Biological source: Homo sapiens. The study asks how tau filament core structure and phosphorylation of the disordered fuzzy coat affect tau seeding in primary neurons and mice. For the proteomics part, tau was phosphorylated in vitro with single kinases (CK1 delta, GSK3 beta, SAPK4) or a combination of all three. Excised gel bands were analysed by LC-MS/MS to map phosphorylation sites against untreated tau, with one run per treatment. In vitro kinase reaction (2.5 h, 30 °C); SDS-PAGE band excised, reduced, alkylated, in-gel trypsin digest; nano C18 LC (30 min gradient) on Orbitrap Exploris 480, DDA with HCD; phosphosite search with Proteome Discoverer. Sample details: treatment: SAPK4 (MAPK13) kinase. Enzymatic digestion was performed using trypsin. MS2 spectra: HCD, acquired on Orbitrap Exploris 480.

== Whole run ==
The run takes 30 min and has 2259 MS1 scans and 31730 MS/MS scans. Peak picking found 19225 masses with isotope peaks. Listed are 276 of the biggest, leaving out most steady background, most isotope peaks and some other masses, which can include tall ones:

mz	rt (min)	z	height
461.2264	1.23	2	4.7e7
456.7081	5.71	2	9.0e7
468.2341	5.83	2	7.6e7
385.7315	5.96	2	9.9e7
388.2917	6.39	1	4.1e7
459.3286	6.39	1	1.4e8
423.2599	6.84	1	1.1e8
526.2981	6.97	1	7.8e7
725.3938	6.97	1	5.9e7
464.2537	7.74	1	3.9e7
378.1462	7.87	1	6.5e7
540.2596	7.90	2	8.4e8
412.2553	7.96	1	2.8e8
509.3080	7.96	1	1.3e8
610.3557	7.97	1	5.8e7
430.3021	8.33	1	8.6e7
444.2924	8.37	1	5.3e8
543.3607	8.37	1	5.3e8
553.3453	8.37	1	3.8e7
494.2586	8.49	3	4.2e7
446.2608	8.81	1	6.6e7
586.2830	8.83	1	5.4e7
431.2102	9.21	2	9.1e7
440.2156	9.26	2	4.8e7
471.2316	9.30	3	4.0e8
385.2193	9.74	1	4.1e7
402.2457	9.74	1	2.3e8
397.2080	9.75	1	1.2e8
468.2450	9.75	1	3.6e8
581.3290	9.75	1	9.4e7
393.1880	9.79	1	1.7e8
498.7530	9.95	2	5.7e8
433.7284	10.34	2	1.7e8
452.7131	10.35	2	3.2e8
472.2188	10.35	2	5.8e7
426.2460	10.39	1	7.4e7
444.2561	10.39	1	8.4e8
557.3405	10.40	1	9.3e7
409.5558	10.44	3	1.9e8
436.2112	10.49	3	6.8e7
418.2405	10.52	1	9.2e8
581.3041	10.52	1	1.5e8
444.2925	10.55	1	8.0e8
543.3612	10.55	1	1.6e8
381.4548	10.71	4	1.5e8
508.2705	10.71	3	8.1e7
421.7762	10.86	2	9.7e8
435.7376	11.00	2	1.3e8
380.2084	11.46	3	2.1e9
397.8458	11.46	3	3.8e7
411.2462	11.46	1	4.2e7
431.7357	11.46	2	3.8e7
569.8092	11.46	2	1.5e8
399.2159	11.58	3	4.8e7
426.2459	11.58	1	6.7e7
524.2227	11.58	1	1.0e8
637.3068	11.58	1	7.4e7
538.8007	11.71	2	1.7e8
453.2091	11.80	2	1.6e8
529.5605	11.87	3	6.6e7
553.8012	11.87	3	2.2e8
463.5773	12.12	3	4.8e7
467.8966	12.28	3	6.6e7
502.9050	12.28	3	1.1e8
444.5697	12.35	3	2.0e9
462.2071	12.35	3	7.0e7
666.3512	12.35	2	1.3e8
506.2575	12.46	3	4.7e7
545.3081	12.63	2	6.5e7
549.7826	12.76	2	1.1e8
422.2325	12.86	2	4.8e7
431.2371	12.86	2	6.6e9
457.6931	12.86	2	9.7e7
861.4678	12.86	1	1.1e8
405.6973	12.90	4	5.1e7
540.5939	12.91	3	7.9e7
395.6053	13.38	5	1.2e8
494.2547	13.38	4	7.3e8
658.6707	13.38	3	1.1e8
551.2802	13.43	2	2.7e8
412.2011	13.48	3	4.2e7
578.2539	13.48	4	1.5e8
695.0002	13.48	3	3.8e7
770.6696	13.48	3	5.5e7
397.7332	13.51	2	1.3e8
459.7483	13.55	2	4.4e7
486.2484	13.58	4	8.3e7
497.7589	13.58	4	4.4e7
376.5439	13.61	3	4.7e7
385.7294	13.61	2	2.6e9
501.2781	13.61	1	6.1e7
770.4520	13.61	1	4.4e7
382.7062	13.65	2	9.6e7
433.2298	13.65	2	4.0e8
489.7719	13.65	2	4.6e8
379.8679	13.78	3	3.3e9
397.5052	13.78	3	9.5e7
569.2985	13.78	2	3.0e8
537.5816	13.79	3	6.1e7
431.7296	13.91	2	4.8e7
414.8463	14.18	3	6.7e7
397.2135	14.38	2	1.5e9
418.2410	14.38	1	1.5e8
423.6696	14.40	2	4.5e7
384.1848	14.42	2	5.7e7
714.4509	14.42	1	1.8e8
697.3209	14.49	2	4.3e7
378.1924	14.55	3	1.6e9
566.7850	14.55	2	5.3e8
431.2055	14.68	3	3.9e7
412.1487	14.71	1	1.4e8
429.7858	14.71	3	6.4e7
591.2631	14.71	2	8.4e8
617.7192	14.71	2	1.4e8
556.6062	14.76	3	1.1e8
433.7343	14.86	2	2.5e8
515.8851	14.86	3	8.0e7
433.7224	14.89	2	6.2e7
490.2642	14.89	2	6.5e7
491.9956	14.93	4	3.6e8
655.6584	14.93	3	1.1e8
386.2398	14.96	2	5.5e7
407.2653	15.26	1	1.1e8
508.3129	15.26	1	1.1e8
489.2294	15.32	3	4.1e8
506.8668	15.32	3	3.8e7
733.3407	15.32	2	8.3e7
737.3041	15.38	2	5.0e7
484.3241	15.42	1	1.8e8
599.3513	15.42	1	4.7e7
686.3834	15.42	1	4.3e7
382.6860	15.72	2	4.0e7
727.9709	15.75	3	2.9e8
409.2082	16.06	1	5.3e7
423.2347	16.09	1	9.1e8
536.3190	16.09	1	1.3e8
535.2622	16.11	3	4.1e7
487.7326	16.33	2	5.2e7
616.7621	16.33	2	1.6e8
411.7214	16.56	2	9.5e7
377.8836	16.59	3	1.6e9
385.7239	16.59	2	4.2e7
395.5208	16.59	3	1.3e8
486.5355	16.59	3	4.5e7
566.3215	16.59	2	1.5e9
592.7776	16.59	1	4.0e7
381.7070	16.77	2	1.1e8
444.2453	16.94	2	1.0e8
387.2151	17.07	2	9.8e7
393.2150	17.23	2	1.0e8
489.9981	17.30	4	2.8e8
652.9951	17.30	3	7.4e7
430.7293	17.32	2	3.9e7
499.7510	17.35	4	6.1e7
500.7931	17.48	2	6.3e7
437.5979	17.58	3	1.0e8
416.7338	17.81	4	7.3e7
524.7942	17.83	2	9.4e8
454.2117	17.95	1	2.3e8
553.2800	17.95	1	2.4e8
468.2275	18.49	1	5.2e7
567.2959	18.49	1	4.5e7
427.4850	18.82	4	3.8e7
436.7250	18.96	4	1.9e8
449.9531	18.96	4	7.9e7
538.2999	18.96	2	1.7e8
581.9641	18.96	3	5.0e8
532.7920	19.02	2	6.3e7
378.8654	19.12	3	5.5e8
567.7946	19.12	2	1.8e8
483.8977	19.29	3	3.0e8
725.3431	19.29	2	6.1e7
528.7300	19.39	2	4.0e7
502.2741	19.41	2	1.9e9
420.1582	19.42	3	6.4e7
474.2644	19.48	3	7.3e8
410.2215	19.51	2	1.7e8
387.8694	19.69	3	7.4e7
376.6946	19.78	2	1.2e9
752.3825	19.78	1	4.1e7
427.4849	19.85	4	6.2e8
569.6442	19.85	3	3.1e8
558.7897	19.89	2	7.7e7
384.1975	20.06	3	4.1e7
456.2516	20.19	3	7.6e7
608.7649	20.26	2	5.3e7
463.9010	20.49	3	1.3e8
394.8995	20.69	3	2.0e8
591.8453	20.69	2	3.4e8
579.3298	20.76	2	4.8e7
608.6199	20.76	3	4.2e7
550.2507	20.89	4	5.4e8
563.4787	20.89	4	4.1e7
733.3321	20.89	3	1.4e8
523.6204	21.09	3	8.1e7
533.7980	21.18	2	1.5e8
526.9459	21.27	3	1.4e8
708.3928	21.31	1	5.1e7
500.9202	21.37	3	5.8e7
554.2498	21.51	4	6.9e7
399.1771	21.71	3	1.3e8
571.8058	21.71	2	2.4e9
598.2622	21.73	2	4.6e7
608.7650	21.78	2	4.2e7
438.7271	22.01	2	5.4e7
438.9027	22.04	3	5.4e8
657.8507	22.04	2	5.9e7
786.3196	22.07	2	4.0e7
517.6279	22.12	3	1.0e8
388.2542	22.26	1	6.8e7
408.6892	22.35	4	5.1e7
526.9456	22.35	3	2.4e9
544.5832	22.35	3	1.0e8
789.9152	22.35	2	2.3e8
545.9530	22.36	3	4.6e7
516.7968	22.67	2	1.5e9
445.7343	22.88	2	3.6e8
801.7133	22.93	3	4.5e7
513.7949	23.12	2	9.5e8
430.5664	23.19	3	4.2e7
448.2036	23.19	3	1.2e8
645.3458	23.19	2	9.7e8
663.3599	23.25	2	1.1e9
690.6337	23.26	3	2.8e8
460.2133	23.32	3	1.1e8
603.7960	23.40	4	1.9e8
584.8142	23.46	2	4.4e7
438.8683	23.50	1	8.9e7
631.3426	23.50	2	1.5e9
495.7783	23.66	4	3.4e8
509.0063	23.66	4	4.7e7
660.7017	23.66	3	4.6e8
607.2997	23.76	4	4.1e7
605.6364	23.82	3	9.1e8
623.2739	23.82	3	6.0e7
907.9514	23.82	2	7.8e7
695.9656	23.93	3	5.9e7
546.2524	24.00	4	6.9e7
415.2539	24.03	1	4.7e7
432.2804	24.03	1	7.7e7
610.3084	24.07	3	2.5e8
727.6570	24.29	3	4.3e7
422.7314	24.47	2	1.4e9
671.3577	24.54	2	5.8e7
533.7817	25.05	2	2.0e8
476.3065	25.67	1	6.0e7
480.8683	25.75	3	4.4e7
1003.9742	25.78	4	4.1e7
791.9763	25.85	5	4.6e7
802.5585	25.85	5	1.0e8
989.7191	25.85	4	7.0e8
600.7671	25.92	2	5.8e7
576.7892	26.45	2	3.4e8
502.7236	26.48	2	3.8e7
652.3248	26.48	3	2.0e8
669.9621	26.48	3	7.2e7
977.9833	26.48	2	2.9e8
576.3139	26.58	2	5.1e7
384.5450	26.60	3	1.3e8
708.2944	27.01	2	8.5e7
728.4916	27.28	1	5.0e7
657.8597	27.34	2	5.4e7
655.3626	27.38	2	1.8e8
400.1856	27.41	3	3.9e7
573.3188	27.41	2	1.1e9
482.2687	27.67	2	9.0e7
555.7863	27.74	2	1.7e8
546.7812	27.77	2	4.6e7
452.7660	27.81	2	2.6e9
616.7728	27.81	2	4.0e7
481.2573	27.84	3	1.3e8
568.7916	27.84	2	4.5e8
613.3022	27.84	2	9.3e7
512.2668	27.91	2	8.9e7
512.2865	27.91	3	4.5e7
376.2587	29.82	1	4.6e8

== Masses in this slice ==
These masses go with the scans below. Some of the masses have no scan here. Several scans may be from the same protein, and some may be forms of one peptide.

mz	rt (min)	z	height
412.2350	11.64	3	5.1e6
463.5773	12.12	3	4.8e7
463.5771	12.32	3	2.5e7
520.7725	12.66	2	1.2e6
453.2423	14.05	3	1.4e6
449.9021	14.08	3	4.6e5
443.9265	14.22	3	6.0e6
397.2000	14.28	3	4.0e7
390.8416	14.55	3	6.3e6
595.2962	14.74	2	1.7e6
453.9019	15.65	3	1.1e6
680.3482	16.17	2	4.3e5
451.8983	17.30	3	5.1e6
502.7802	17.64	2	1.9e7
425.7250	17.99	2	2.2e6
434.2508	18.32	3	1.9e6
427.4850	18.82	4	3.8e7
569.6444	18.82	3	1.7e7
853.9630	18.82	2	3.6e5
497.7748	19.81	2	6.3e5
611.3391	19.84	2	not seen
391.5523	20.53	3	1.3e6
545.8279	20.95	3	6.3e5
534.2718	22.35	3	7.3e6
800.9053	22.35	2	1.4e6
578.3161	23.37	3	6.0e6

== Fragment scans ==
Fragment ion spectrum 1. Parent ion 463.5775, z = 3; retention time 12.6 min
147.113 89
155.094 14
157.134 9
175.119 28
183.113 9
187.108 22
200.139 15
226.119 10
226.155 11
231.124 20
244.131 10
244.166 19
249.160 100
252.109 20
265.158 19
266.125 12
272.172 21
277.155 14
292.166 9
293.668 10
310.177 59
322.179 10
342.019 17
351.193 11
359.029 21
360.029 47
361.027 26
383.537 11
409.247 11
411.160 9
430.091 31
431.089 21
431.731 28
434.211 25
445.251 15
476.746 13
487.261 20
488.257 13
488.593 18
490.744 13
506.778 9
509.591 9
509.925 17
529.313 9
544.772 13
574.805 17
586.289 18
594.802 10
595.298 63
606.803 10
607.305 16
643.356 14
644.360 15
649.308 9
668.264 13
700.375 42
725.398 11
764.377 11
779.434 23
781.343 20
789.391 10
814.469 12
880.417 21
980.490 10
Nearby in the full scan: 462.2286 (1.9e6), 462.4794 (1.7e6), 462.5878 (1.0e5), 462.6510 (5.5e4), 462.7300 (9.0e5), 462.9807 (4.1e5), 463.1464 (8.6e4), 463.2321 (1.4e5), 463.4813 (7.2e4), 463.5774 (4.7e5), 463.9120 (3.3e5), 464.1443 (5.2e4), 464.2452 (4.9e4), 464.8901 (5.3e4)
Peptide: AKTDH(+57.02)GAEIVYK
Estimated confidence: medium
Could also be: AKTDHGAE(+57.02)IVYK [very low]
From: Microtubule-associated protein tau (MAPT, P10636), if the peptide is right
Peak identities for the leading candidate:
147.113	y1 +K
310.177	y2 +Y
409.247	y3 +V
779.434	y7
487.261	y8++ +H(+57.02)
544.772	y9++ +D
595.298	y10++ +T
200.139	b2 +AK
980.490	b9
490.744	b9++
292.166	y2-H2O
586.289	y10-H2O++
183.113	b2-NH3
649.308	b6-H2O
411.160	int. TDH(+57.02)

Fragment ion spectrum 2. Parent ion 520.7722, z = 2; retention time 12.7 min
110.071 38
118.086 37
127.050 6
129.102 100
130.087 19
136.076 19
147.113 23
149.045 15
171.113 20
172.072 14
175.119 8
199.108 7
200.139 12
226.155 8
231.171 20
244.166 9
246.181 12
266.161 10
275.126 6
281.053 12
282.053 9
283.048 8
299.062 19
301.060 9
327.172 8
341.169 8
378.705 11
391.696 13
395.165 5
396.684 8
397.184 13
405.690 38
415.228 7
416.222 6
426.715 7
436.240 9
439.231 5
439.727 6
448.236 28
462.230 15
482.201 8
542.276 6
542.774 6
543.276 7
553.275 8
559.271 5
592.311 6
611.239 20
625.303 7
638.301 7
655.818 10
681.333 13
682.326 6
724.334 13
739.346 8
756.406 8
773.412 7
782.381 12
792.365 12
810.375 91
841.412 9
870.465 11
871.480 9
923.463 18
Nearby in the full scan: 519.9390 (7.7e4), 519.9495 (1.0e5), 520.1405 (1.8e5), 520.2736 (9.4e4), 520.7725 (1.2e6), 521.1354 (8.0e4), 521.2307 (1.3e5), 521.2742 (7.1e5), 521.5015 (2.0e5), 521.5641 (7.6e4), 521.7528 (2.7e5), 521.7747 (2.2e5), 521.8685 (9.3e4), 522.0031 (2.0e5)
Peptide: AKTDHGAEIV
Estimated confidence: high
Could also be: none close
From: Microtubule-associated protein tau (MAPT, P10636)
Peak identities:
118.086	y1 +V
231.171	y2 +I
841.412	y8
200.139	b2 +AK
553.275	b5 +TDH
681.333	b7 +GA
341.169	b7++
810.375	b8 +E
405.690	b8++
923.463	b9 +I
462.230	b9++
792.365	b8-H2O
396.684	b8-H2O++
397.184	b8-NH3++
782.381	a8
395.165	int. HGAE
110.071	immonium H

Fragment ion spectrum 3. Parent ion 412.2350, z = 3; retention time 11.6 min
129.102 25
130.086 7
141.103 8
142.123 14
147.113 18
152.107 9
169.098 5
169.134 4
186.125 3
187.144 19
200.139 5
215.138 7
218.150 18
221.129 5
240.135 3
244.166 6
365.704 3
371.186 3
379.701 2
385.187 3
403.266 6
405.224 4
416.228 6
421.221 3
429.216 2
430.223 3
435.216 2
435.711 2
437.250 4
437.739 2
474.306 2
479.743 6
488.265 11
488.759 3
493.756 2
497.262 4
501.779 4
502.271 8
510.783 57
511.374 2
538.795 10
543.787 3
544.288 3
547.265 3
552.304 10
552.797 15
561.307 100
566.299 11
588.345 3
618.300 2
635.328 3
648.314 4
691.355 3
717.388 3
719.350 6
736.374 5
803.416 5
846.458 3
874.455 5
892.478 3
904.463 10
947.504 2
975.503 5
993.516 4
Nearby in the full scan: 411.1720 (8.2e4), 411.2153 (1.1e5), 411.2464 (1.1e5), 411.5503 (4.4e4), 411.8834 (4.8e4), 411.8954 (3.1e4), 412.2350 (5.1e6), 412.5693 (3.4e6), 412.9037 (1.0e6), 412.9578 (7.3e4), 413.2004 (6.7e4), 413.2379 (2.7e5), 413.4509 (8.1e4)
Peptide: LTFRENAK(+57.02)AK
Estimated confidence: fairly high
Could also be: none close
From: Microtubule-associated protein tau (MAPT, P10636)
Peak identities:
147.113	y1 +K
218.150	y2 +A
403.266	y3 +K(+57.02)
474.306	y4 +A
588.345	y5 +N
717.388	y6 +E
437.250	y7++ +R
510.783	y8++ +F
561.307	y9++ +T
215.138	b2 +LT
129.102	y1-H2O
130.086	y1-NH3
200.139	y2-H2O
501.779	y8-H2O++
502.271	y8-NH3++
552.304	y9-H2O++
552.797	y9-NH3++
187.144	a2
405.224	int. TFR
547.265	int. FREN

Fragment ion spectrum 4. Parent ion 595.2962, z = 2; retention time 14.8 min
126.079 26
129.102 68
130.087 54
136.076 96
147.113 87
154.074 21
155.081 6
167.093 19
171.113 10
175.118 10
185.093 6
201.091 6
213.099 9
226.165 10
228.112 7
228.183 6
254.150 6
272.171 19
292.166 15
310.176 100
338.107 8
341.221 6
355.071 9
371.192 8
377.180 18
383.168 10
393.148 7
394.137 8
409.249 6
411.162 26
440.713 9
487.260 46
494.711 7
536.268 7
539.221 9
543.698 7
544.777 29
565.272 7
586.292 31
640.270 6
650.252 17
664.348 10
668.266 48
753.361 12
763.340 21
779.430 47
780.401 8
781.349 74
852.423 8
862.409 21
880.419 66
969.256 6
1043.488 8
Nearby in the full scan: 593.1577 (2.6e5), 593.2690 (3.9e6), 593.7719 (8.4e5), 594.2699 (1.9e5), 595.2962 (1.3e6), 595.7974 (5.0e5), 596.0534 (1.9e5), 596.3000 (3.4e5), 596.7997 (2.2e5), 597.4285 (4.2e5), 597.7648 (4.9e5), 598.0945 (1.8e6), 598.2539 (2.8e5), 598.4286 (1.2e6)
Peptide: unassigned

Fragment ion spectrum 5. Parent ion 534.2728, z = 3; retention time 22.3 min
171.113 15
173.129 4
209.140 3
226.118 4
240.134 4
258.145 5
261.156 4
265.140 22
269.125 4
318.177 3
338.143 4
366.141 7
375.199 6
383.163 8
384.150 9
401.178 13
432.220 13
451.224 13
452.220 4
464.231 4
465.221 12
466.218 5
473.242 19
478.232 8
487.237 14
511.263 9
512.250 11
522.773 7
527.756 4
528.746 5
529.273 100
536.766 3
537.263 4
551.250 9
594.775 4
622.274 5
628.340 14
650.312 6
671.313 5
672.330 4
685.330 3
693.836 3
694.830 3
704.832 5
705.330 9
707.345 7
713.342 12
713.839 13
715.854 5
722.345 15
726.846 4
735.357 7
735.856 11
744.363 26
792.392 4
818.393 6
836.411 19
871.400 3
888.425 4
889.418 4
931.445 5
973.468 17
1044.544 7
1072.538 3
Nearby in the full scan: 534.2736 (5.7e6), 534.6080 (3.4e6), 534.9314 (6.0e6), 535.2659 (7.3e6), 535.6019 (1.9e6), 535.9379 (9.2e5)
Peptide: IGSLDNITHVPGGGNK, carrying a sodium ion in place of a proton (+21.982 Da) at an undetermined site
Estimated confidence: fairly high
Could also be: none close
From: Microtubule-associated protein tau (MAPT, P10636)
Peak identities:
261.156	y2 +NK
318.177	y3 +G
375.199	y4 +G
432.220	y5 +G
529.273	y6 +P
265.140	y6++
628.340	y7 +V
672.330	y13++
715.854	y14++ +S
744.363	y15++ +G
171.113	b2 +IG
258.145	b3 +S
622.274	b6 +LD(+21.98)N
735.357	b7 +I
836.411	b8 +T
973.468	b9 +H
487.237	b9++
1072.538	b10 +V
536.766	b10++
512.250	y6-NH3
707.345	y14-NH3++
735.856	y15-NH3++
240.134	b3-H2O
818.393	b8-H2O
478.232	b9-H2O++
1044.544	a10
269.125	int. PGGG
383.163	int. PGGGN
537.263	b10++ iso1

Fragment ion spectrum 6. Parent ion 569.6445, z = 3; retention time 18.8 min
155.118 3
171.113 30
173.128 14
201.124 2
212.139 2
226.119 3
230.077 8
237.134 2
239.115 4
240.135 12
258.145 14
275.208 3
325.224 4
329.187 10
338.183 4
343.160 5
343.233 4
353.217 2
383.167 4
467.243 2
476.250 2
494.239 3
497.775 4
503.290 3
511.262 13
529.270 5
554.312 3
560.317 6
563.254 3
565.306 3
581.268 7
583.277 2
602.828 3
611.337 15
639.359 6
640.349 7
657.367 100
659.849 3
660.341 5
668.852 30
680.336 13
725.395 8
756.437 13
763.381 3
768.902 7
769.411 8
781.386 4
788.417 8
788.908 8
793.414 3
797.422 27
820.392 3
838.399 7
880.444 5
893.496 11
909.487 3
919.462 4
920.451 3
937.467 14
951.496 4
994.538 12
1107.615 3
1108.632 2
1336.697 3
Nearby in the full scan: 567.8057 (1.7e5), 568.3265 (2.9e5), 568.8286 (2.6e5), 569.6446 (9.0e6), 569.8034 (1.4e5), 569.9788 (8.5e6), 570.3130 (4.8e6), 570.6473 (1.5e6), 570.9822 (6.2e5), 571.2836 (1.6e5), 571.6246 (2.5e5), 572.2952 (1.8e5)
Relative to scan 5, the neutral mass is about 106.12 Da heavier. The peaks in common include scan 5's b2 and b3. Shifted by that mass, divided by the ion's charge: scan 5's y13++ to 725.395 (y14++ here), y14++ to 768.902 (y15++ here), y15++ to 797.422 (y16++ here).
Peptide: IGSLDNITHVPGGGNKK
Estimated confidence: high
Could also be: none close
From: Microtubule-associated protein tau (MAPT, P10636)
Peak identities:
275.208	y2 +KK
503.290	y5 +GGN
560.317	y6 +G
657.367	y7 +P
329.187	y7++
756.437	y8 +V
893.496	y9 +H
994.538	y10 +T
497.775	y10++
1107.615	y11 +I
554.312	y11++
611.337	y12++ +N
1336.697	y13 +D
668.852	y13++
725.395	y14++ +L
768.902	y15++ +S
797.422	y16++ +G
171.113	b2 +IG
258.145	b3 +S
951.496	b9
476.250	b9++
659.849	b14++
640.349	y7-NH3
660.341	y13-NH3++
788.417	y16-H2O++
788.908	y16-NH3++
240.135	b3-H2O
353.217	b4-H2O
583.277	b6-NH3
467.243	b9-H2O++
565.306	b11-H2O++
173.128	int. SL-CO
201.124	int. SL
230.077	int. DN
237.134	int. HV
239.115	int. TH
338.183	int. THV
343.160	int. LDN
383.167	int. PGGGN
511.262	int. PGGGNK

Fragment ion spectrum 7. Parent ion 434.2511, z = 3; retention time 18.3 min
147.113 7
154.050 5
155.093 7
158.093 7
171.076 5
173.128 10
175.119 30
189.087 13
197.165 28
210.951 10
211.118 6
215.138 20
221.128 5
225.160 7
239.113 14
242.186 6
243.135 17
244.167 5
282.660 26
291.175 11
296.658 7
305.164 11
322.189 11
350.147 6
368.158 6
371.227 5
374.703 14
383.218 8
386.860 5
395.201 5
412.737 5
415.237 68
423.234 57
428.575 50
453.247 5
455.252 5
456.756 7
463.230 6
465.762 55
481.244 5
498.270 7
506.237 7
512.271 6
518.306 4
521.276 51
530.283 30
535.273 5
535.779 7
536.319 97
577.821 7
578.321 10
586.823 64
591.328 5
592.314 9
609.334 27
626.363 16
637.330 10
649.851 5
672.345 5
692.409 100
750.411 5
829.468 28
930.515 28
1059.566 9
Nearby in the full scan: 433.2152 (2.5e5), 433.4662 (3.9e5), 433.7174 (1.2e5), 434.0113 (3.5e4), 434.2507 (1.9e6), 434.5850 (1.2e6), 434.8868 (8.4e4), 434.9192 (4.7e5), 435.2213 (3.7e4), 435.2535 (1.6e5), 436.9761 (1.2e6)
Peptide: KIETHK(+27.99)LTFR
Estimated confidence: fairly high
Could also be: none close
From: Microtubule-associated protein tau (MAPT, P10636)
Peak identities:
175.119	y1 +R
322.189	y2 +F
423.234	y3 +T
536.319	y4 +L
692.409	y5 +K(+27.99)
829.468	y6 +H
415.237	y6++
930.515	y7 +T
465.762	y7++
1059.566	y8 +E
530.283	y8++
586.823	y9++ +I
242.186	b2 +KI
371.227	b3 +E
609.334	b5 +TH
383.218	b6++ +K(+27.99)
158.093	y1-NH3
305.164	y2-NH3
518.306	y4-H2O
456.756	y7-H2O++
521.276	y8-H2O++
577.821	y9-H2O++
225.160	b2-NH3
455.252	b4-NH3
591.328	b5-H2O
592.314	b5-NH3
296.658	b5-NH3++
374.703	b6-NH3++
428.575	p-NH3+++
211.118	int. TH-CO
215.138	int. LT
239.113	int. TH
243.135	int. IE
350.147	int. ETH-H2O
368.158	int. ETH
395.201	int. THK(+27.99)
578.321	y9-H2O++ iso1

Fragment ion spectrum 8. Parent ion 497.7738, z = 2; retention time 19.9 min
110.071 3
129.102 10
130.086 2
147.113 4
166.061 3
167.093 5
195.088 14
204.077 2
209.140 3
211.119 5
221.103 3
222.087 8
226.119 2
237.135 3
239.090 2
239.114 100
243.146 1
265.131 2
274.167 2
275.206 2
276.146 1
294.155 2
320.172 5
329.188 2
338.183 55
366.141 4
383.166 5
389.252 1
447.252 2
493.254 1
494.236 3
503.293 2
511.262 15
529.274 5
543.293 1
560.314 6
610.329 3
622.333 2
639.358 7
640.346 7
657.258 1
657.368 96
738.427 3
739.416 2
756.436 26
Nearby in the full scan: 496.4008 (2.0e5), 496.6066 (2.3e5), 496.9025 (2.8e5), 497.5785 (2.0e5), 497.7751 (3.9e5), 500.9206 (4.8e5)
Against scan 6, this peptide measures about 712.38 Da lighter. The peaks in common include scan 6's y2, y5, y6, y7, y7++ and y8. Shifted by that mass: scan 6's b9 to 239.114 (b2 here).
Peptide: THVPGGGNKK
Estimated confidence: high
Could also be: none close
From: Microtubule-associated protein tau (MAPT, P10636)
Peak identities:
147.113	y1 +K
275.206	y2 +K
389.252	y3 +N
503.293	y5 +GG
560.314	y6 +G
657.368	y7 +P
329.188	y7++
756.436	y8 +V
447.252	y9++ +H
239.114	b2 +TH
338.183	b3 +V
129.102	y1-H2O
130.086	y1-NH3
543.293	y6-NH3
640.346	y7-NH3
739.416	y8-NH3
221.103	b2-H2O
320.172	b3-H2O
211.119	a2
209.140	int. HV-CO
237.135	int. HV
243.146	int. NK
383.166	int. PGGGN
511.262	int. PGGGNK
110.071	immonium H

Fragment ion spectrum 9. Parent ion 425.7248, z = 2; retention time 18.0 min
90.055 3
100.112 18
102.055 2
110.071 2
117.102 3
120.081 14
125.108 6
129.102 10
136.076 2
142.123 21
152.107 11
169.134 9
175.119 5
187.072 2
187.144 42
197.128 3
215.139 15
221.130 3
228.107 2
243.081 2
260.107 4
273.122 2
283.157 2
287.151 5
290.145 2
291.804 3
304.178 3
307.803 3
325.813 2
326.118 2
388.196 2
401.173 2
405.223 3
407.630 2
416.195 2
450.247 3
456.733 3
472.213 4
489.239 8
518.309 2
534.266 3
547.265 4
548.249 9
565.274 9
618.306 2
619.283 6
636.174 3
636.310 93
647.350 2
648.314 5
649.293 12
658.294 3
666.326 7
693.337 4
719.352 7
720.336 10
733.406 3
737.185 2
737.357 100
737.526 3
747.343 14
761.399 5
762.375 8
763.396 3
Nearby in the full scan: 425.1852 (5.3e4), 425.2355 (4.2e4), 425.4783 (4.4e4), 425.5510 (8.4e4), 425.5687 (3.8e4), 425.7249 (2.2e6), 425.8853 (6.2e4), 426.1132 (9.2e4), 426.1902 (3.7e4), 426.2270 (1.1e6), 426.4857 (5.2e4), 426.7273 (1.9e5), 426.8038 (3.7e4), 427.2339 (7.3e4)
Peptide: LTFRENA
Estimated confidence: high
Could also be: none close
From: Microtubule-associated protein tau (MAPT, P10636)
Peak identities:
90.055	y1 +A
489.239	y4 +REN
636.310	y5 +F
737.357	y6 +T
215.139	b2 +LT
518.309	b4 +FR
647.350	b5 +E
761.399	b6 +N
187.072	y2-NH3
472.213	y4-NH3
619.283	y5-NH3
719.352	y6-H2O
720.336	y6-NH3
197.128	b2-H2O
187.144	a2
304.178	int. FR
405.223	int. TFR
534.266	int. TFRE
547.265	int. FREN
102.055	immonium E
120.081	immonium F

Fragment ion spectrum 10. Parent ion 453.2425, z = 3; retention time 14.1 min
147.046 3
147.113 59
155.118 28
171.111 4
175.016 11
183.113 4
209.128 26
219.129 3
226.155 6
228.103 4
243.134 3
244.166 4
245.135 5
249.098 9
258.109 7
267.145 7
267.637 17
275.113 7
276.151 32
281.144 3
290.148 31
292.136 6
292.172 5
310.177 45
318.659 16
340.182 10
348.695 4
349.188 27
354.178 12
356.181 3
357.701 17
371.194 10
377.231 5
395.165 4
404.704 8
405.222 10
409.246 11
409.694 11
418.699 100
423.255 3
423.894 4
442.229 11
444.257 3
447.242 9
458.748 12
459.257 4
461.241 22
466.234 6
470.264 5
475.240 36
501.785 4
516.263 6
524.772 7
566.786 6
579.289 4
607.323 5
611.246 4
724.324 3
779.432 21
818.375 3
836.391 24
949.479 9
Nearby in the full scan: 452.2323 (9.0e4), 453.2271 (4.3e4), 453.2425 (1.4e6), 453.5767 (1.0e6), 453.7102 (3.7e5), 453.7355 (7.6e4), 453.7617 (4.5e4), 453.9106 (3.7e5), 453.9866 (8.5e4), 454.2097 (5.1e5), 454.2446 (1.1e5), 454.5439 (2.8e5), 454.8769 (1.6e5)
Peptide: (+26.02)-AKTDHGAEIVYK
Estimated confidence: fairly high
Could also be: none close
From: Microtubule-associated protein tau (MAPT, P10636)
Peak identities:
147.113	y1 +K
310.177	y2 +Y
409.246	y3 +V
779.432	y7
458.748	y8++ +H
516.263	y9++ +D
566.786	y10++ +T
226.155	b2 +(+26.02)-AK
442.229	b4 +TD
579.289	b5 +H
290.148	b5++
318.659	b6++ +G
354.178	b7++ +A
836.391	b8 +E
418.699	b8++
949.479	b9 +I
475.240	b9++
524.772	b10++ +V
209.128	b2-NH3
281.144	b5-H2O++
818.375	b8-H2O
409.694	b8-H2O++
466.234	b9-H2O++
447.242	p-H2O+++
243.134	int. EI
258.109	int. GAE
371.194	int. GAEI
395.165	int. HGAE

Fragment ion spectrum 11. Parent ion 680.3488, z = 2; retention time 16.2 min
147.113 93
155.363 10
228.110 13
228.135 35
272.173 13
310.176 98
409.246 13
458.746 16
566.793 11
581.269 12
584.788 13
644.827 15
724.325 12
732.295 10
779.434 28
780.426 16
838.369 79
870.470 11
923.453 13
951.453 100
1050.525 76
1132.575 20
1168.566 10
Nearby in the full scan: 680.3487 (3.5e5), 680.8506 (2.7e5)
Against scan 10, this peptide measures about 1.98 Da heavier. Shared peaks include that scan's y1, y2, y3, y7, y8++ and y10++. Shifted by that mass: that scan's b2 to 228.135, b5 to 581.269, b8 to 838.369, b9 to 951.453.
Peptide: AK(+27.99)TDHGAEIVYK
Estimated confidence: medium
Could also be: (+27.99)-AKTDHGAEIVYK [very low]
From: Microtubule-associated protein tau (MAPT, P10636)
Peak identities for the leading candidate:
147.113	y1 +K
310.176	y2 +Y
409.246	y3 +V
779.434	y7
458.746	y8++ +H
1132.575	y10 +TD
566.793	y10++
644.827	y11++ +K(+27.99)
228.135	b2 +AK(+27.99)
581.269	b5 +TDH
838.369	b8 +GAE
951.453	b9 +I
1050.525	b10 +V

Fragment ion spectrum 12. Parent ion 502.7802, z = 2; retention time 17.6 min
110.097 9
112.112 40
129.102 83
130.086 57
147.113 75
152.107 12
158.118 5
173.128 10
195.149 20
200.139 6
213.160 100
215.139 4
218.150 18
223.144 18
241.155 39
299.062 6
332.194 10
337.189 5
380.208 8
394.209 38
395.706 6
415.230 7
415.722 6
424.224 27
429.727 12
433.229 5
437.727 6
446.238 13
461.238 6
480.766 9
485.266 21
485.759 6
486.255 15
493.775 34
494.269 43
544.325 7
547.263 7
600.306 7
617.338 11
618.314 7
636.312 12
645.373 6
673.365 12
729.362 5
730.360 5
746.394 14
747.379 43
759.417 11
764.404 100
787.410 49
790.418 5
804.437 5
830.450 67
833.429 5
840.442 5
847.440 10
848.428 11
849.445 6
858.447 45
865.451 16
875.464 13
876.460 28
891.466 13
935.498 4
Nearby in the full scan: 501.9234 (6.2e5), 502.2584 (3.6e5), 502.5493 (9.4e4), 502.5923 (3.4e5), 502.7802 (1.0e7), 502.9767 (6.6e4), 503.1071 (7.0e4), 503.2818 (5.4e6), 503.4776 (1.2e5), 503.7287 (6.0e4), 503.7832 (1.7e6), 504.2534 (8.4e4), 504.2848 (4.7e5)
Peptide: (+26.02)-LTFRENAK
Estimated confidence: fairly high
Could also be: none close
From: Microtubule-associated protein tau (MAPT, P10636)
Peak identities:
147.113	y1 +K
218.150	y2 +A
332.194	y3 +N
461.238	y4 +E
617.338	y5 +R
764.404	y6 +F
865.451	y7 +T
433.229	y7++
241.155	b2 +(+26.02)-LT
544.325	b4 +FR
673.365	b5 +E
337.189	b5++
787.410	b6 +N
394.209	b6++
858.447	b7 +A
429.727	b7++
129.102	y1-H2O
130.086	y1-NH3
200.139	y2-H2O
600.306	y5-NH3
746.394	y6-H2O
747.379	y6-NH3
847.440	y7-H2O
848.428	y7-NH3
424.224	y7-H2O++
223.144	b2-H2O
840.442	b7-H2O
112.112	a1
213.160	a2
645.373	a5
759.417	a6
830.450	a7
493.775	p-H2O++
494.269	p-NH3++
547.263	int. FREN

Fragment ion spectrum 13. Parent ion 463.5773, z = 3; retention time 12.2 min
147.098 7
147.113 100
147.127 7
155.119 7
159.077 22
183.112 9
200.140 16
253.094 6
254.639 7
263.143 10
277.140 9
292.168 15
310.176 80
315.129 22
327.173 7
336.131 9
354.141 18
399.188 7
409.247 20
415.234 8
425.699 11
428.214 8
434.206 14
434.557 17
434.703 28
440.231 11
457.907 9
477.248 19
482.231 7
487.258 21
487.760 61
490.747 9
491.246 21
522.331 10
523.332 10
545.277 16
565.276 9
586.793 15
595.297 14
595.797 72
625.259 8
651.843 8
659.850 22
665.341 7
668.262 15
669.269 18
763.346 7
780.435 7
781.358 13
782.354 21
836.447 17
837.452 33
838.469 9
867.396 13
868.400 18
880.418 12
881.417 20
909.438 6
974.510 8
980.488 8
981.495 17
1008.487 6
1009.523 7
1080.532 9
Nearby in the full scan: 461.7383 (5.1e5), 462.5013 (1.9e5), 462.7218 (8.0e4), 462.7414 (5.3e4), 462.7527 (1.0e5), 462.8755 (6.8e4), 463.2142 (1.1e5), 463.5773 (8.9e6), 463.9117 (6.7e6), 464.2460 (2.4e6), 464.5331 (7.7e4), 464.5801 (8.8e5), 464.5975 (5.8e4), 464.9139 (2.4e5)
Against scan 10, this peptide measures about 31.00 Da heavier. Shared peaks include that scan's y1, y2 and y3. Shifted by that mass, divided by the ion's charge: scan 10's b8 to 867.396, b8++ to 434.206, b9 to 980.488, b9++ to 490.747.
Peptide: AKTDHGAE(+57.02)IVYK
Estimated confidence: medium
Could also be: none close
From: Microtubule-associated protein tau (MAPT, P10636), if the peptide is right
Peak identities:
147.113	y1 +K
310.176	y2 +Y
409.247	y3 +V
522.331	y4 +I
836.447	y7 +GAE(+57.02)
487.258	y8++ +H
595.297	y10++ +TD
200.140	b2 +AK
277.140	b5++ +TDH
867.396	b8 +GAE(+57.02)
434.206	b8++
980.488	b9 +I
490.747	b9++
292.168	y2-H2O
586.793	y10-NH3++
183.112	b2-NH3
399.188	b4-NH3
482.231	b9-NH3++
457.907	p-NH3+++
315.129	int. GAE(+57.02)
336.131	int. TDH-H2O
354.141	int. TDH
428.214	int. GAE(+57.02)I

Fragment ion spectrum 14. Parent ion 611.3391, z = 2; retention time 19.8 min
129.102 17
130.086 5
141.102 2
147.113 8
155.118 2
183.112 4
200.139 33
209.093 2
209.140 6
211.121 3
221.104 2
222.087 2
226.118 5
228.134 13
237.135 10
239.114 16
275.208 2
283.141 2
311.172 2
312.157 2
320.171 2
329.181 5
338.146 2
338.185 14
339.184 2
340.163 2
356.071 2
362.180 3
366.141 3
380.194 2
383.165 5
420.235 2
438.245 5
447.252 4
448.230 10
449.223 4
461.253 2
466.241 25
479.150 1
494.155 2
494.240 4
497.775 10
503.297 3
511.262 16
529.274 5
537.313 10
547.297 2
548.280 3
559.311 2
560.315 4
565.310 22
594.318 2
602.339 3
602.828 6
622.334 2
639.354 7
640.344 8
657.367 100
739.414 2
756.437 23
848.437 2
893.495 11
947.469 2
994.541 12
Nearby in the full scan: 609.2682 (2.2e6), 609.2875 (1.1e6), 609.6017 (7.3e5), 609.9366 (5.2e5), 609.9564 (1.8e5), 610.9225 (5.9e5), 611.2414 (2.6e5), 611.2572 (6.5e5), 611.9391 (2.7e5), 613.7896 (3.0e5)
Compared with scan 8, the neutral mass is about 227.13 Da heavier. Shared peaks include scan 8's y1, y2, y5, y6, y7, y8 and y9++. Moved by the same mass: scan 8's b2 to 466.241 (b4 here), b3 to 565.310 (b5 here).
Peptide: NITHVPGGGNKK
Estimated confidence: high
Could also be: none close
From: Microtubule-associated protein tau (MAPT, P10636)
Peak identities:
147.113	y1 +K
275.208	y2 +K
503.297	y5 +GGN
560.315	y6 +G
657.367	y7 +P
756.437	y8 +V
893.495	y9 +H
447.252	y9++
994.541	y10 +T
497.775	y10++
228.134	b2 +NI
329.181	b3 +T
466.241	b4 +H
565.310	b5 +V
947.469	b10
129.102	y1-H2O
130.086	y1-NH3
640.344	y7-NH3
739.414	y8-NH3
311.172	b3-H2O
312.157	b3-NH3
448.230	b4-H2O
547.297	b5-H2O
548.280	b5-NH3
380.194	b8-NH3++
200.139	a2
438.245	a4
537.313	a5
602.339	p-H2O++
602.828	p-NH3++
209.140	int. HV-CO
211.121	int. TH-CO
221.104	int. TH-H2O
237.135	int. HV
239.114	int. TH
320.171	int. THV-H2O
338.185	int. THV
383.165	int. PGGGN
511.262	int. PGGGNK

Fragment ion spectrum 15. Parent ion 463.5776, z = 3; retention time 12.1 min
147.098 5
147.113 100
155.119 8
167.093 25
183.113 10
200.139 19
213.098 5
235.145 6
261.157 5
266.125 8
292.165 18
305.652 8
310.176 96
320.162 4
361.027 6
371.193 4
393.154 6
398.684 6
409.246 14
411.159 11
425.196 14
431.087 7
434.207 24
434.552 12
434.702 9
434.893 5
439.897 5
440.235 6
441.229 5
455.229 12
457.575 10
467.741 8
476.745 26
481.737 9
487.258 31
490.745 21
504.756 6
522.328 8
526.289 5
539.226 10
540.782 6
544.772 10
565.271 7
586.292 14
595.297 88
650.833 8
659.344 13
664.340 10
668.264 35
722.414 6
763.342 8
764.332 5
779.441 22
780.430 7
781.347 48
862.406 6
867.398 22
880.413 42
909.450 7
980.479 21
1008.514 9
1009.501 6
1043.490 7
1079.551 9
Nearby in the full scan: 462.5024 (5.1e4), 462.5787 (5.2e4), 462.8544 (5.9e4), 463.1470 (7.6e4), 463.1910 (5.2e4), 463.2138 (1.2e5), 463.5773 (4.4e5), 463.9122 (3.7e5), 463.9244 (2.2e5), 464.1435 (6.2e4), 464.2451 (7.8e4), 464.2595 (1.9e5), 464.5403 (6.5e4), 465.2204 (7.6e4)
Against scan 10, the neutral mass is about 31.01 Da heavier. Recurring here: scan 10's y1, y2 and y3. Shifted by that mass, divided by the ion's charge: that scan's b5++ to 305.652, b8 to 867.398, b8++ to 434.207, b9 to 980.479, b9++ to 490.745.
Peptide: AKTDH(+57.02)GAEIVYK
Estimated confidence: medium
Could also be: none close
From: Microtubule-associated protein tau (MAPT, P10636), if the peptide is right
Peak identities:
147.113	y1 +K
310.176	y2 +Y
409.246	y3 +V
522.328	y4 +I
722.414	y6 +AE
487.258	y8++ +H(+57.02)G
544.772	y9++ +D
595.297	y10++ +T
659.344	y11++ +K
439.897	y11+++
200.139	b2 +AK
305.652	b5++ +TDH(+57.02)
867.398	b8 +GAE
434.207	b8++
980.479	b9 +I
490.745	b9++
1079.551	b10 +V
292.165	y2-H2O
586.292	y10-H2O++
650.833	y11-NH3++
183.113	b2-NH3
425.196	b8-H2O++
481.737	b9-H2O++
457.575	p-H2O+++
371.193	int. GAEI
440.235	y11+++ iso1

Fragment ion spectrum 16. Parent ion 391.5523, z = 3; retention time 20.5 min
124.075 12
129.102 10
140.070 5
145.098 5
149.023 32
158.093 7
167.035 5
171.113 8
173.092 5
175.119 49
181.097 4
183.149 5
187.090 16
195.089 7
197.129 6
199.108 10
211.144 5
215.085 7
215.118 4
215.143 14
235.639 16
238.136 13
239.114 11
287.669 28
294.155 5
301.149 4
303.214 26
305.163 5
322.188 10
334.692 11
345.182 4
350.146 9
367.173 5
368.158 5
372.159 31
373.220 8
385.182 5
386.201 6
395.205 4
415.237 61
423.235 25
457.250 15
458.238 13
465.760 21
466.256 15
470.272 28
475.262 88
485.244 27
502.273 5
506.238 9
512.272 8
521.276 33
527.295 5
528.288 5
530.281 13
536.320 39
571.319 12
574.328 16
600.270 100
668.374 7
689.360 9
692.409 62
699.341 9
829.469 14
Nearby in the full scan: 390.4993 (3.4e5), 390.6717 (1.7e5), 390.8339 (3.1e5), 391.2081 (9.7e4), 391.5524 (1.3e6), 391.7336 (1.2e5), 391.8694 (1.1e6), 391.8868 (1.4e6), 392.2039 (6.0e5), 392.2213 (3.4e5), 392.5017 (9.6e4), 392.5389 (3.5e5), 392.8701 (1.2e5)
Against scan 7, this peptide measures about 128.10 Da lighter. The peaks in common include that scan's y2, y3, y4, y5, y6, y6++, y7++ and y8++.
Peptide: IETHK(+27.99)LTFR
Estimated confidence: fairly high
Could also be: none close
From: Microtubule-associated protein tau (MAPT, P10636)
Peak identities:
175.119	y1 +R
322.188	y2 +F
423.235	y3 +T
536.320	y4 +L
692.409	y5 +K(+27.99)
829.469	y6 +H
415.237	y6++
465.760	y7++ +T
530.281	y8++ +E
158.093	y1-NH3
305.163	y2-NH3
457.250	y7-NH3++
521.276	y8-H2O++
215.143	a2
350.146	int. ETH-H2O
368.158	int. ETH
395.205	int. THK(+27.99)

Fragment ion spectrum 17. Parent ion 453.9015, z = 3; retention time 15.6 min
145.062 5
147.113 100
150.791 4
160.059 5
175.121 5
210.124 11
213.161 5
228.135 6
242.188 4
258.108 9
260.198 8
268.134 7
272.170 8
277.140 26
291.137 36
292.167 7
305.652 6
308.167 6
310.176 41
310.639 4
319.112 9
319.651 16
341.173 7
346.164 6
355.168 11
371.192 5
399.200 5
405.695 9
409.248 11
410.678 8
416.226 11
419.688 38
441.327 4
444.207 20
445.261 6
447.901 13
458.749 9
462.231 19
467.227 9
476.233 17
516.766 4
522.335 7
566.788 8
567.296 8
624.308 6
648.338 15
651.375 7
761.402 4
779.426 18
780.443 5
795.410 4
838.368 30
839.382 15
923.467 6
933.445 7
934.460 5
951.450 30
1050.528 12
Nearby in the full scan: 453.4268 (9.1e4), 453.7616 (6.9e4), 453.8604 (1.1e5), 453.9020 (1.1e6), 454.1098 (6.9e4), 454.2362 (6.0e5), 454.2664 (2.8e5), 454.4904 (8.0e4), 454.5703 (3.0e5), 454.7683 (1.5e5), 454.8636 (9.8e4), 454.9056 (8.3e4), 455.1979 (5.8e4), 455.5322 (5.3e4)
Against scan 10, this peptide measures about 1.98 Da heavier. Recurring here: that scan's y1, y2, y3, y7, y8++ and y10++. Shifted by that mass, divided by the ion's charge: that scan's b2 to 228.135, b4 to 444.207, b5++ to 291.137, b6++ to 319.651, b7++ to 355.168.
Peptide: (+27.99)-AKTDHGAEIVYK
Estimated confidence: fairly high
Could also be: none close
From: Microtubule-associated protein tau (MAPT, P10636)
Peak identities:
147.113	y1 +K
310.176	y2 +Y
409.248	y3 +V
522.335	y4 +I
651.375	y5 +E
779.426	y7 +GA
458.749	y8++ +H
566.788	y10++ +TD
228.135	b2 +(+27.99)-AK
444.207	b4 +TD
291.137	b5++ +H
319.651	b6++ +G
355.168	b7++ +A
838.368	b8 +E
419.688	b8++
951.450	b9 +I
476.233	b9++
1050.528	b10 +V
292.167	y2-H2O
210.124	b2-H2O
310.639	b6-H2O++
346.164	b7-H2O++
410.678	b8-H2O++
933.445	b9-H2O
467.227	b9-H2O++
516.766	b10-H2O++
447.901	p-H2O+++
213.161	int. IV
258.108	int. GAE
371.192	int. GAEI

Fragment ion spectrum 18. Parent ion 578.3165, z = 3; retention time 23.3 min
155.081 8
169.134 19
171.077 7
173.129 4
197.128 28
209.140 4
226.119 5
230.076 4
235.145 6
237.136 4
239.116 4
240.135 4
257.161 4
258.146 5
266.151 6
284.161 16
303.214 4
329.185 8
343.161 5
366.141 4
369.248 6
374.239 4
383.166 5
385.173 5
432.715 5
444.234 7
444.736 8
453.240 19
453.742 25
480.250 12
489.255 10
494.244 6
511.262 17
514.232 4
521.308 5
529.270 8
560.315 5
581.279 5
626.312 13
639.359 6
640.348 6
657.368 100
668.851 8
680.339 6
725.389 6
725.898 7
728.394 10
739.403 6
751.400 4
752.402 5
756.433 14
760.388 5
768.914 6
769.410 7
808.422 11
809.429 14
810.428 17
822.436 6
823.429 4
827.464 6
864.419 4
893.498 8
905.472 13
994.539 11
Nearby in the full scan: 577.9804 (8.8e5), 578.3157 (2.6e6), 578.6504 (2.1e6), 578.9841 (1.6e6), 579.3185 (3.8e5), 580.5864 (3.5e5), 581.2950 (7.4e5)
Relative to scan 6, the neutral mass is about 26.02 Da heavier. Shared peaks include scan 6's y7, y7++, y8, y9, y10, y13++, y14++ and y15++. Shifted by that mass, divided by the ion's charge: that scan's b2 to 197.128, b3 to 284.161, b9++ to 489.255.
Peptide: (+26.02)-IGSLDNITHVPGGGNKK
Estimated confidence: medium
Could also be: none close
From: Microtubule-associated protein tau (MAPT, P10636), if the peptide is right
Peak identities:
560.315	y6
657.368	y7 +P
329.185	y7++
756.433	y8 +V
893.498	y9 +H
994.539	y10 +T
668.851	y13++ +DNI
725.389	y14++ +L
768.914	y15++ +S
197.128	b2 +(+26.02)-IG
284.161	b3 +S
626.312	b6 +LDN
739.403	b7 +I
489.255	b9++ +TH
640.348	y7-NH3
760.388	y15-NH3++
266.151	b3-H2O
822.436	b8-H2O
823.429	b8-NH3
480.250	b9-H2O++
169.134	a2
155.081	int. PG
209.140	int. HV-CO
230.076	int. DN
237.136	int. HV
239.116	int. TH
240.135	int. GSL-H2O
258.146	int. GSL
343.161	int. LDN
383.166	int. PGGGN
511.262	int. PGGGNK
769.410	y15++ iso1

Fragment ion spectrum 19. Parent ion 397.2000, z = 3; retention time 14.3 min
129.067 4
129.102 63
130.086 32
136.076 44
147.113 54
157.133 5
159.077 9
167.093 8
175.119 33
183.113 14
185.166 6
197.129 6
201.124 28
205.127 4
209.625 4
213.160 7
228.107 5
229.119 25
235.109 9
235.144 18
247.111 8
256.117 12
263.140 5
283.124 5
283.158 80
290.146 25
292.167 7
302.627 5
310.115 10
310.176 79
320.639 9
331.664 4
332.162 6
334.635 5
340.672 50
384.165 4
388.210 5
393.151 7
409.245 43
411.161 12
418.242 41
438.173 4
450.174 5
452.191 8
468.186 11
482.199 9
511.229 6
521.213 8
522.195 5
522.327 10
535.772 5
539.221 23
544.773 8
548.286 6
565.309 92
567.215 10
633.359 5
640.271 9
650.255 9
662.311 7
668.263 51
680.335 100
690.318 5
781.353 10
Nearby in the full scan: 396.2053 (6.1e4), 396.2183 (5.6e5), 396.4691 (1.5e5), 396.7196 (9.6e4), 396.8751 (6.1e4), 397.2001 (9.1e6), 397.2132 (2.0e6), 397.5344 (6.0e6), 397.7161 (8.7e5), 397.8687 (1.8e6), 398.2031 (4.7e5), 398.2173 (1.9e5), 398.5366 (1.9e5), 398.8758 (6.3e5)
Peptide: TD(+57.02)HGAEIVYK
Estimated confidence: very low
Could also be: (+57.02)-TDHGAEIVYK [very low]; TDH(+57.02)GAEIVYK [very low]
From: Microtubule-associated protein tau (MAPT, P10636), if the peptide is right
Peak identities for the leading candidate:
147.113	y1 +K
310.176	y2 +Y
409.245	y3 +V
205.127	y3++
522.327	y4 +I
544.773	y9++
411.161	b3 +TD(+57.02)H
468.186	b4 +G
539.221	b5 +A
668.263	b6 +E
334.635	b6++
781.353	b7 +I
129.102	y1-H2O
130.086	y1-NH3
292.167	y2-H2O
633.359	y5-H2O
535.772	y9-H2O++
393.151	b3-H2O
450.174	b4-H2O
521.213	b5-H2O
650.255	b6-H2O
511.229	a5
640.271	a6
438.173	int. D(+57.02)HGA
136.076	immonium Y

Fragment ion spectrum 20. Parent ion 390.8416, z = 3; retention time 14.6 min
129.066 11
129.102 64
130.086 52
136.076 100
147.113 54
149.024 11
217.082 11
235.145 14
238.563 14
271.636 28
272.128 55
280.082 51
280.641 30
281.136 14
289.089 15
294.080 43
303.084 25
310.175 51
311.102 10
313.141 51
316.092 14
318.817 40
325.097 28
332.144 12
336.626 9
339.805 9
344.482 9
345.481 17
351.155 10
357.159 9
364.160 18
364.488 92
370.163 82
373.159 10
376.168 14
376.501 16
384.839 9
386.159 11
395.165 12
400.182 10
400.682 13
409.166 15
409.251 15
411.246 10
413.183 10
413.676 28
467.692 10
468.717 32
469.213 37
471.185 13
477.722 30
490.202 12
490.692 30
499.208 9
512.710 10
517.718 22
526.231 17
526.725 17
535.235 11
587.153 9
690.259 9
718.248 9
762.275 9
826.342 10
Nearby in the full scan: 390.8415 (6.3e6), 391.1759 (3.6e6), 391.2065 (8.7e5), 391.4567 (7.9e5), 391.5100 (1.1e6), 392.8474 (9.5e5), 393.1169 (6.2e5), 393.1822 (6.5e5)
Relative to scan 10, this peptide measures about 187.20 Da lighter. The peaks in common include that scan's y1, y2 and y3. Moved by the same mass, divided by the ion's charge: that scan's b8++ to 325.097 (b6++ here), b9 to 762.275 (b7 here).
Peptide: TDHGAEIVYK with a calcium ion in place of two protons (+37.947 Da); the site is not settled
Estimated confidence: fairly high
Could also be: none close
From: Microtubule-associated protein tau (MAPT, P10636)
Peak identities:
147.113	y1 +K
310.175	y2 +Y
409.251	y3 +V
477.722	y8++
318.817	y8+++
535.235	y9++ +D
357.159	y9+++
217.082	b2 +TD
325.097	b6++
762.275	b7 +I
512.710	b9++ +VY
129.102	y1-H2O
130.086	y1-NH3
400.182	y7-H2O++
400.682	y7-NH3++
468.717	y8-H2O++
469.213	y8-NH3++
526.231	y9-H2O++
526.725	y9-NH3++
316.092	b6-H2O++
384.839	p-H2O+++
136.076	immonium Y

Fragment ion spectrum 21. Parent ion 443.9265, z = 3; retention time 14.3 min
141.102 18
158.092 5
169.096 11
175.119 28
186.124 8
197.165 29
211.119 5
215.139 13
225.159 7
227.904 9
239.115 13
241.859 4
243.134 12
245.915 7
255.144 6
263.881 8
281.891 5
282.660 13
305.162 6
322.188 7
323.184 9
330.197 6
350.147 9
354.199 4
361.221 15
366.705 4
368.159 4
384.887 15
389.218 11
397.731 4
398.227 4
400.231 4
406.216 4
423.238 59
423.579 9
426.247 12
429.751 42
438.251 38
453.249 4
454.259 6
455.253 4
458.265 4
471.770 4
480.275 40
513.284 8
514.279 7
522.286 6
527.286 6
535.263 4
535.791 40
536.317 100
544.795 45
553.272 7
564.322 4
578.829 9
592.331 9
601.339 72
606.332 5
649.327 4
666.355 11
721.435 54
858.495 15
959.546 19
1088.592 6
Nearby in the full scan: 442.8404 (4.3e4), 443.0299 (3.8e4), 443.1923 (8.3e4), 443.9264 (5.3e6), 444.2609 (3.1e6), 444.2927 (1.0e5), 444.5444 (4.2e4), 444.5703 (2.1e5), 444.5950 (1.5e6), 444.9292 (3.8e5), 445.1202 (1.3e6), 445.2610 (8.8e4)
Against scan 7, the neutral mass is about 29.03 Da heavier. The peaks in common include scan 7's y1, y2, y3 and y4. Shifted by that mass, divided by the ion's charge: scan 7's b6++ to 397.731, y5 to 721.435, y6 to 858.495, y6++ to 429.751, y7 to 959.546.
Peptide: KIETHK(+57.02)LTFR
Estimated confidence: fairly high
Could also be: none close
From: Microtubule-associated protein tau (MAPT, P10636)
Peak identities:
175.119	y1 +R
322.188	y2 +F
423.238	y3 +T
536.317	y4 +L
721.435	y5 +K(+57.02)
361.221	y5++
858.495	y6 +H
429.751	y6++
959.546	y7 +T
480.275	y7++
1088.592	y8 +E
544.795	y8++
601.339	y9++ +I
397.731	b6++
158.092	y1-NH3
305.162	y2-NH3
535.791	y8-H2O++
592.331	y9-H2O++
225.159	b2-NH3
354.199	b3-NH3
455.253	b4-NH3
389.218	b6-NH3++
438.251	p-NH3+++
211.119	int. TH-CO
215.139	int. LT
239.115	int. TH
243.134	int. IE
323.184	int. HK(+57.02)
350.147	int. ETH-H2O
368.159	int. ETH
553.272	int. ETHK(+57.02)

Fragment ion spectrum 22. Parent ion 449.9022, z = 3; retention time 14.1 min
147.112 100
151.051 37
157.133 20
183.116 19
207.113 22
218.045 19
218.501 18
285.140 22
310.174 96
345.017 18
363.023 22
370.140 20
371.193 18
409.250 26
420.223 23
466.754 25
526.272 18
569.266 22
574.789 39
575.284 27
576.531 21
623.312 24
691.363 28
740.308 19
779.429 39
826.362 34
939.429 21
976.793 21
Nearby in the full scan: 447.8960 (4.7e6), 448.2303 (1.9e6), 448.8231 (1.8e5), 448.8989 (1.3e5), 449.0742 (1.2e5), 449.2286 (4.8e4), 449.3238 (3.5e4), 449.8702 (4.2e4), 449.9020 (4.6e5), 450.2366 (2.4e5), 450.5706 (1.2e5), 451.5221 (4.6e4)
Against scan 10, the neutral mass is about 10.02 Da lighter. The peaks in common include that scan's y1, y2, y3 and y7. Shifted by that mass, divided by the ion's charge: scan 10's b5 to 569.266, b5++ to 285.140, b8 to 826.362.
Peptide: AKTDH(+15.99)GAEIVYK
Estimated confidence: fairly high
Could also be: none close
From: Microtubule-associated protein tau (MAPT, P10636)
Peak identities:
147.112	y1 +K
310.174	y2 +Y
409.250	y3 +V
779.429	y7
466.754	y8++ +H(+15.99)
574.789	y10++ +TD
569.266	b5
285.140	b5++
826.362	b8 +GAE
183.116	b2-NH3
371.193	int. GAEI

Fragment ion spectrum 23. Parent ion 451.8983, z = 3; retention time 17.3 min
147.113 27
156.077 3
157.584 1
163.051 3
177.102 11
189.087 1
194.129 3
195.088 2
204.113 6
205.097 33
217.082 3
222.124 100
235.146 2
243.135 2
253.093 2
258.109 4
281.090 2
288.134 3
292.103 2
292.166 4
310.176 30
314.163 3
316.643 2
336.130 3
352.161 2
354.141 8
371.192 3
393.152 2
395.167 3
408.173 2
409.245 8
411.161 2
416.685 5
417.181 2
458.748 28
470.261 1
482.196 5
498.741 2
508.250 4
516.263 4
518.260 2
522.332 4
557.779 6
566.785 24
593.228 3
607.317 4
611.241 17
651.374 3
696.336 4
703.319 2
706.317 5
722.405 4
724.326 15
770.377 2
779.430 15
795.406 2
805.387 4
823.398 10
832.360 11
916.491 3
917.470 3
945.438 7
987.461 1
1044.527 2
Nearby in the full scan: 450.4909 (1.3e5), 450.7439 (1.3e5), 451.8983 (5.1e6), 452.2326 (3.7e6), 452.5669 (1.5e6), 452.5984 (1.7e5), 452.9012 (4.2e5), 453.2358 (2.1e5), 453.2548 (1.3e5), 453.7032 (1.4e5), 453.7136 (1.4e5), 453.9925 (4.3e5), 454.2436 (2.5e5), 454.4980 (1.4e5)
Peptide: not identified

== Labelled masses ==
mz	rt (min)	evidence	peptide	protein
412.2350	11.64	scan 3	LTFRENAK(+57.02)AK	MAPT
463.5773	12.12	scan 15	AKTDH(+57.02)GAEIVYK (uncertain)	MAPT, if the peptide is right
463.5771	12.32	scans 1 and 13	AKTDHGAE(+57.02)IVYK (uncertain)	MAPT, if the peptide is right
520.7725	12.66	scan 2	AKTDHGAEIV	MAPT
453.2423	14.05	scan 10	(+26.02)-AKTDHGAEIVYK	MAPT
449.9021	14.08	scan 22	AKTDH(+15.99)GAEIVYK	MAPT
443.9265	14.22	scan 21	KIETHK(+57.02)LTFR	MAPT
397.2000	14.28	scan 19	TD(+57.02)HGAEIVYK (only a guess)	MAPT, if the peptide is right
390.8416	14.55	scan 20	TDHGAEIVYK with a calcium ion in place of two protons (+37.947 Da) (unlocalised)	MAPT
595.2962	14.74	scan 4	unknown	-
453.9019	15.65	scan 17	(+27.99)-AKTDHGAEIVYK	MAPT
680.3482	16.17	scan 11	AK(+27.99)TDHGAEIVYK (site uncertain)	MAPT
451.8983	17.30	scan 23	unknown	-
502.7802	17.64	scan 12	(+26.02)-LTFRENAK	MAPT
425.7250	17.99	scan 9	LTFRENA	MAPT
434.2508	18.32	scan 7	KIETHK(+27.99)LTFR	MAPT
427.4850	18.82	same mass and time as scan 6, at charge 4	IGSLDNITHVPGGGNKK	MAPT
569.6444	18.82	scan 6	IGSLDNITHVPGGGNKK	MAPT
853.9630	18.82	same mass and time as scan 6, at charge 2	IGSLDNITHVPGGGNKK	MAPT
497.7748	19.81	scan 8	THVPGGGNKK	MAPT
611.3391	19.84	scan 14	NITHVPGGGNKK	MAPT
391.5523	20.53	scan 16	IETHK(+27.99)LTFR	MAPT
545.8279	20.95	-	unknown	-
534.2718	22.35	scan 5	IGSLDNITHVPGGGNK plus a sodium ion in place of a proton (+21.982 Da), site not determined	MAPT
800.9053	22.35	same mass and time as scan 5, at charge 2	IGSLDNITHVPGGGNK + a sodium ion in place of a proton (+21.982 Da) (site open)	MAPT
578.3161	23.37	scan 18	(+26.02)-IGSLDNITHVPGGGNKK (uncertain)	MAPT, if the peptide is right

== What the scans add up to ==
- Scans 2, 3, 5, 6, 7, 8, 9, 10, 11, 12, 14, 16, 17, 20, 21 and 22: 12 peptides of Microtubule-associated protein tau (MAPT, P10636). These scans cover residues 671-712 of its 758 residues. Scans 1, 13, 15, 18 and 19 may belong here too.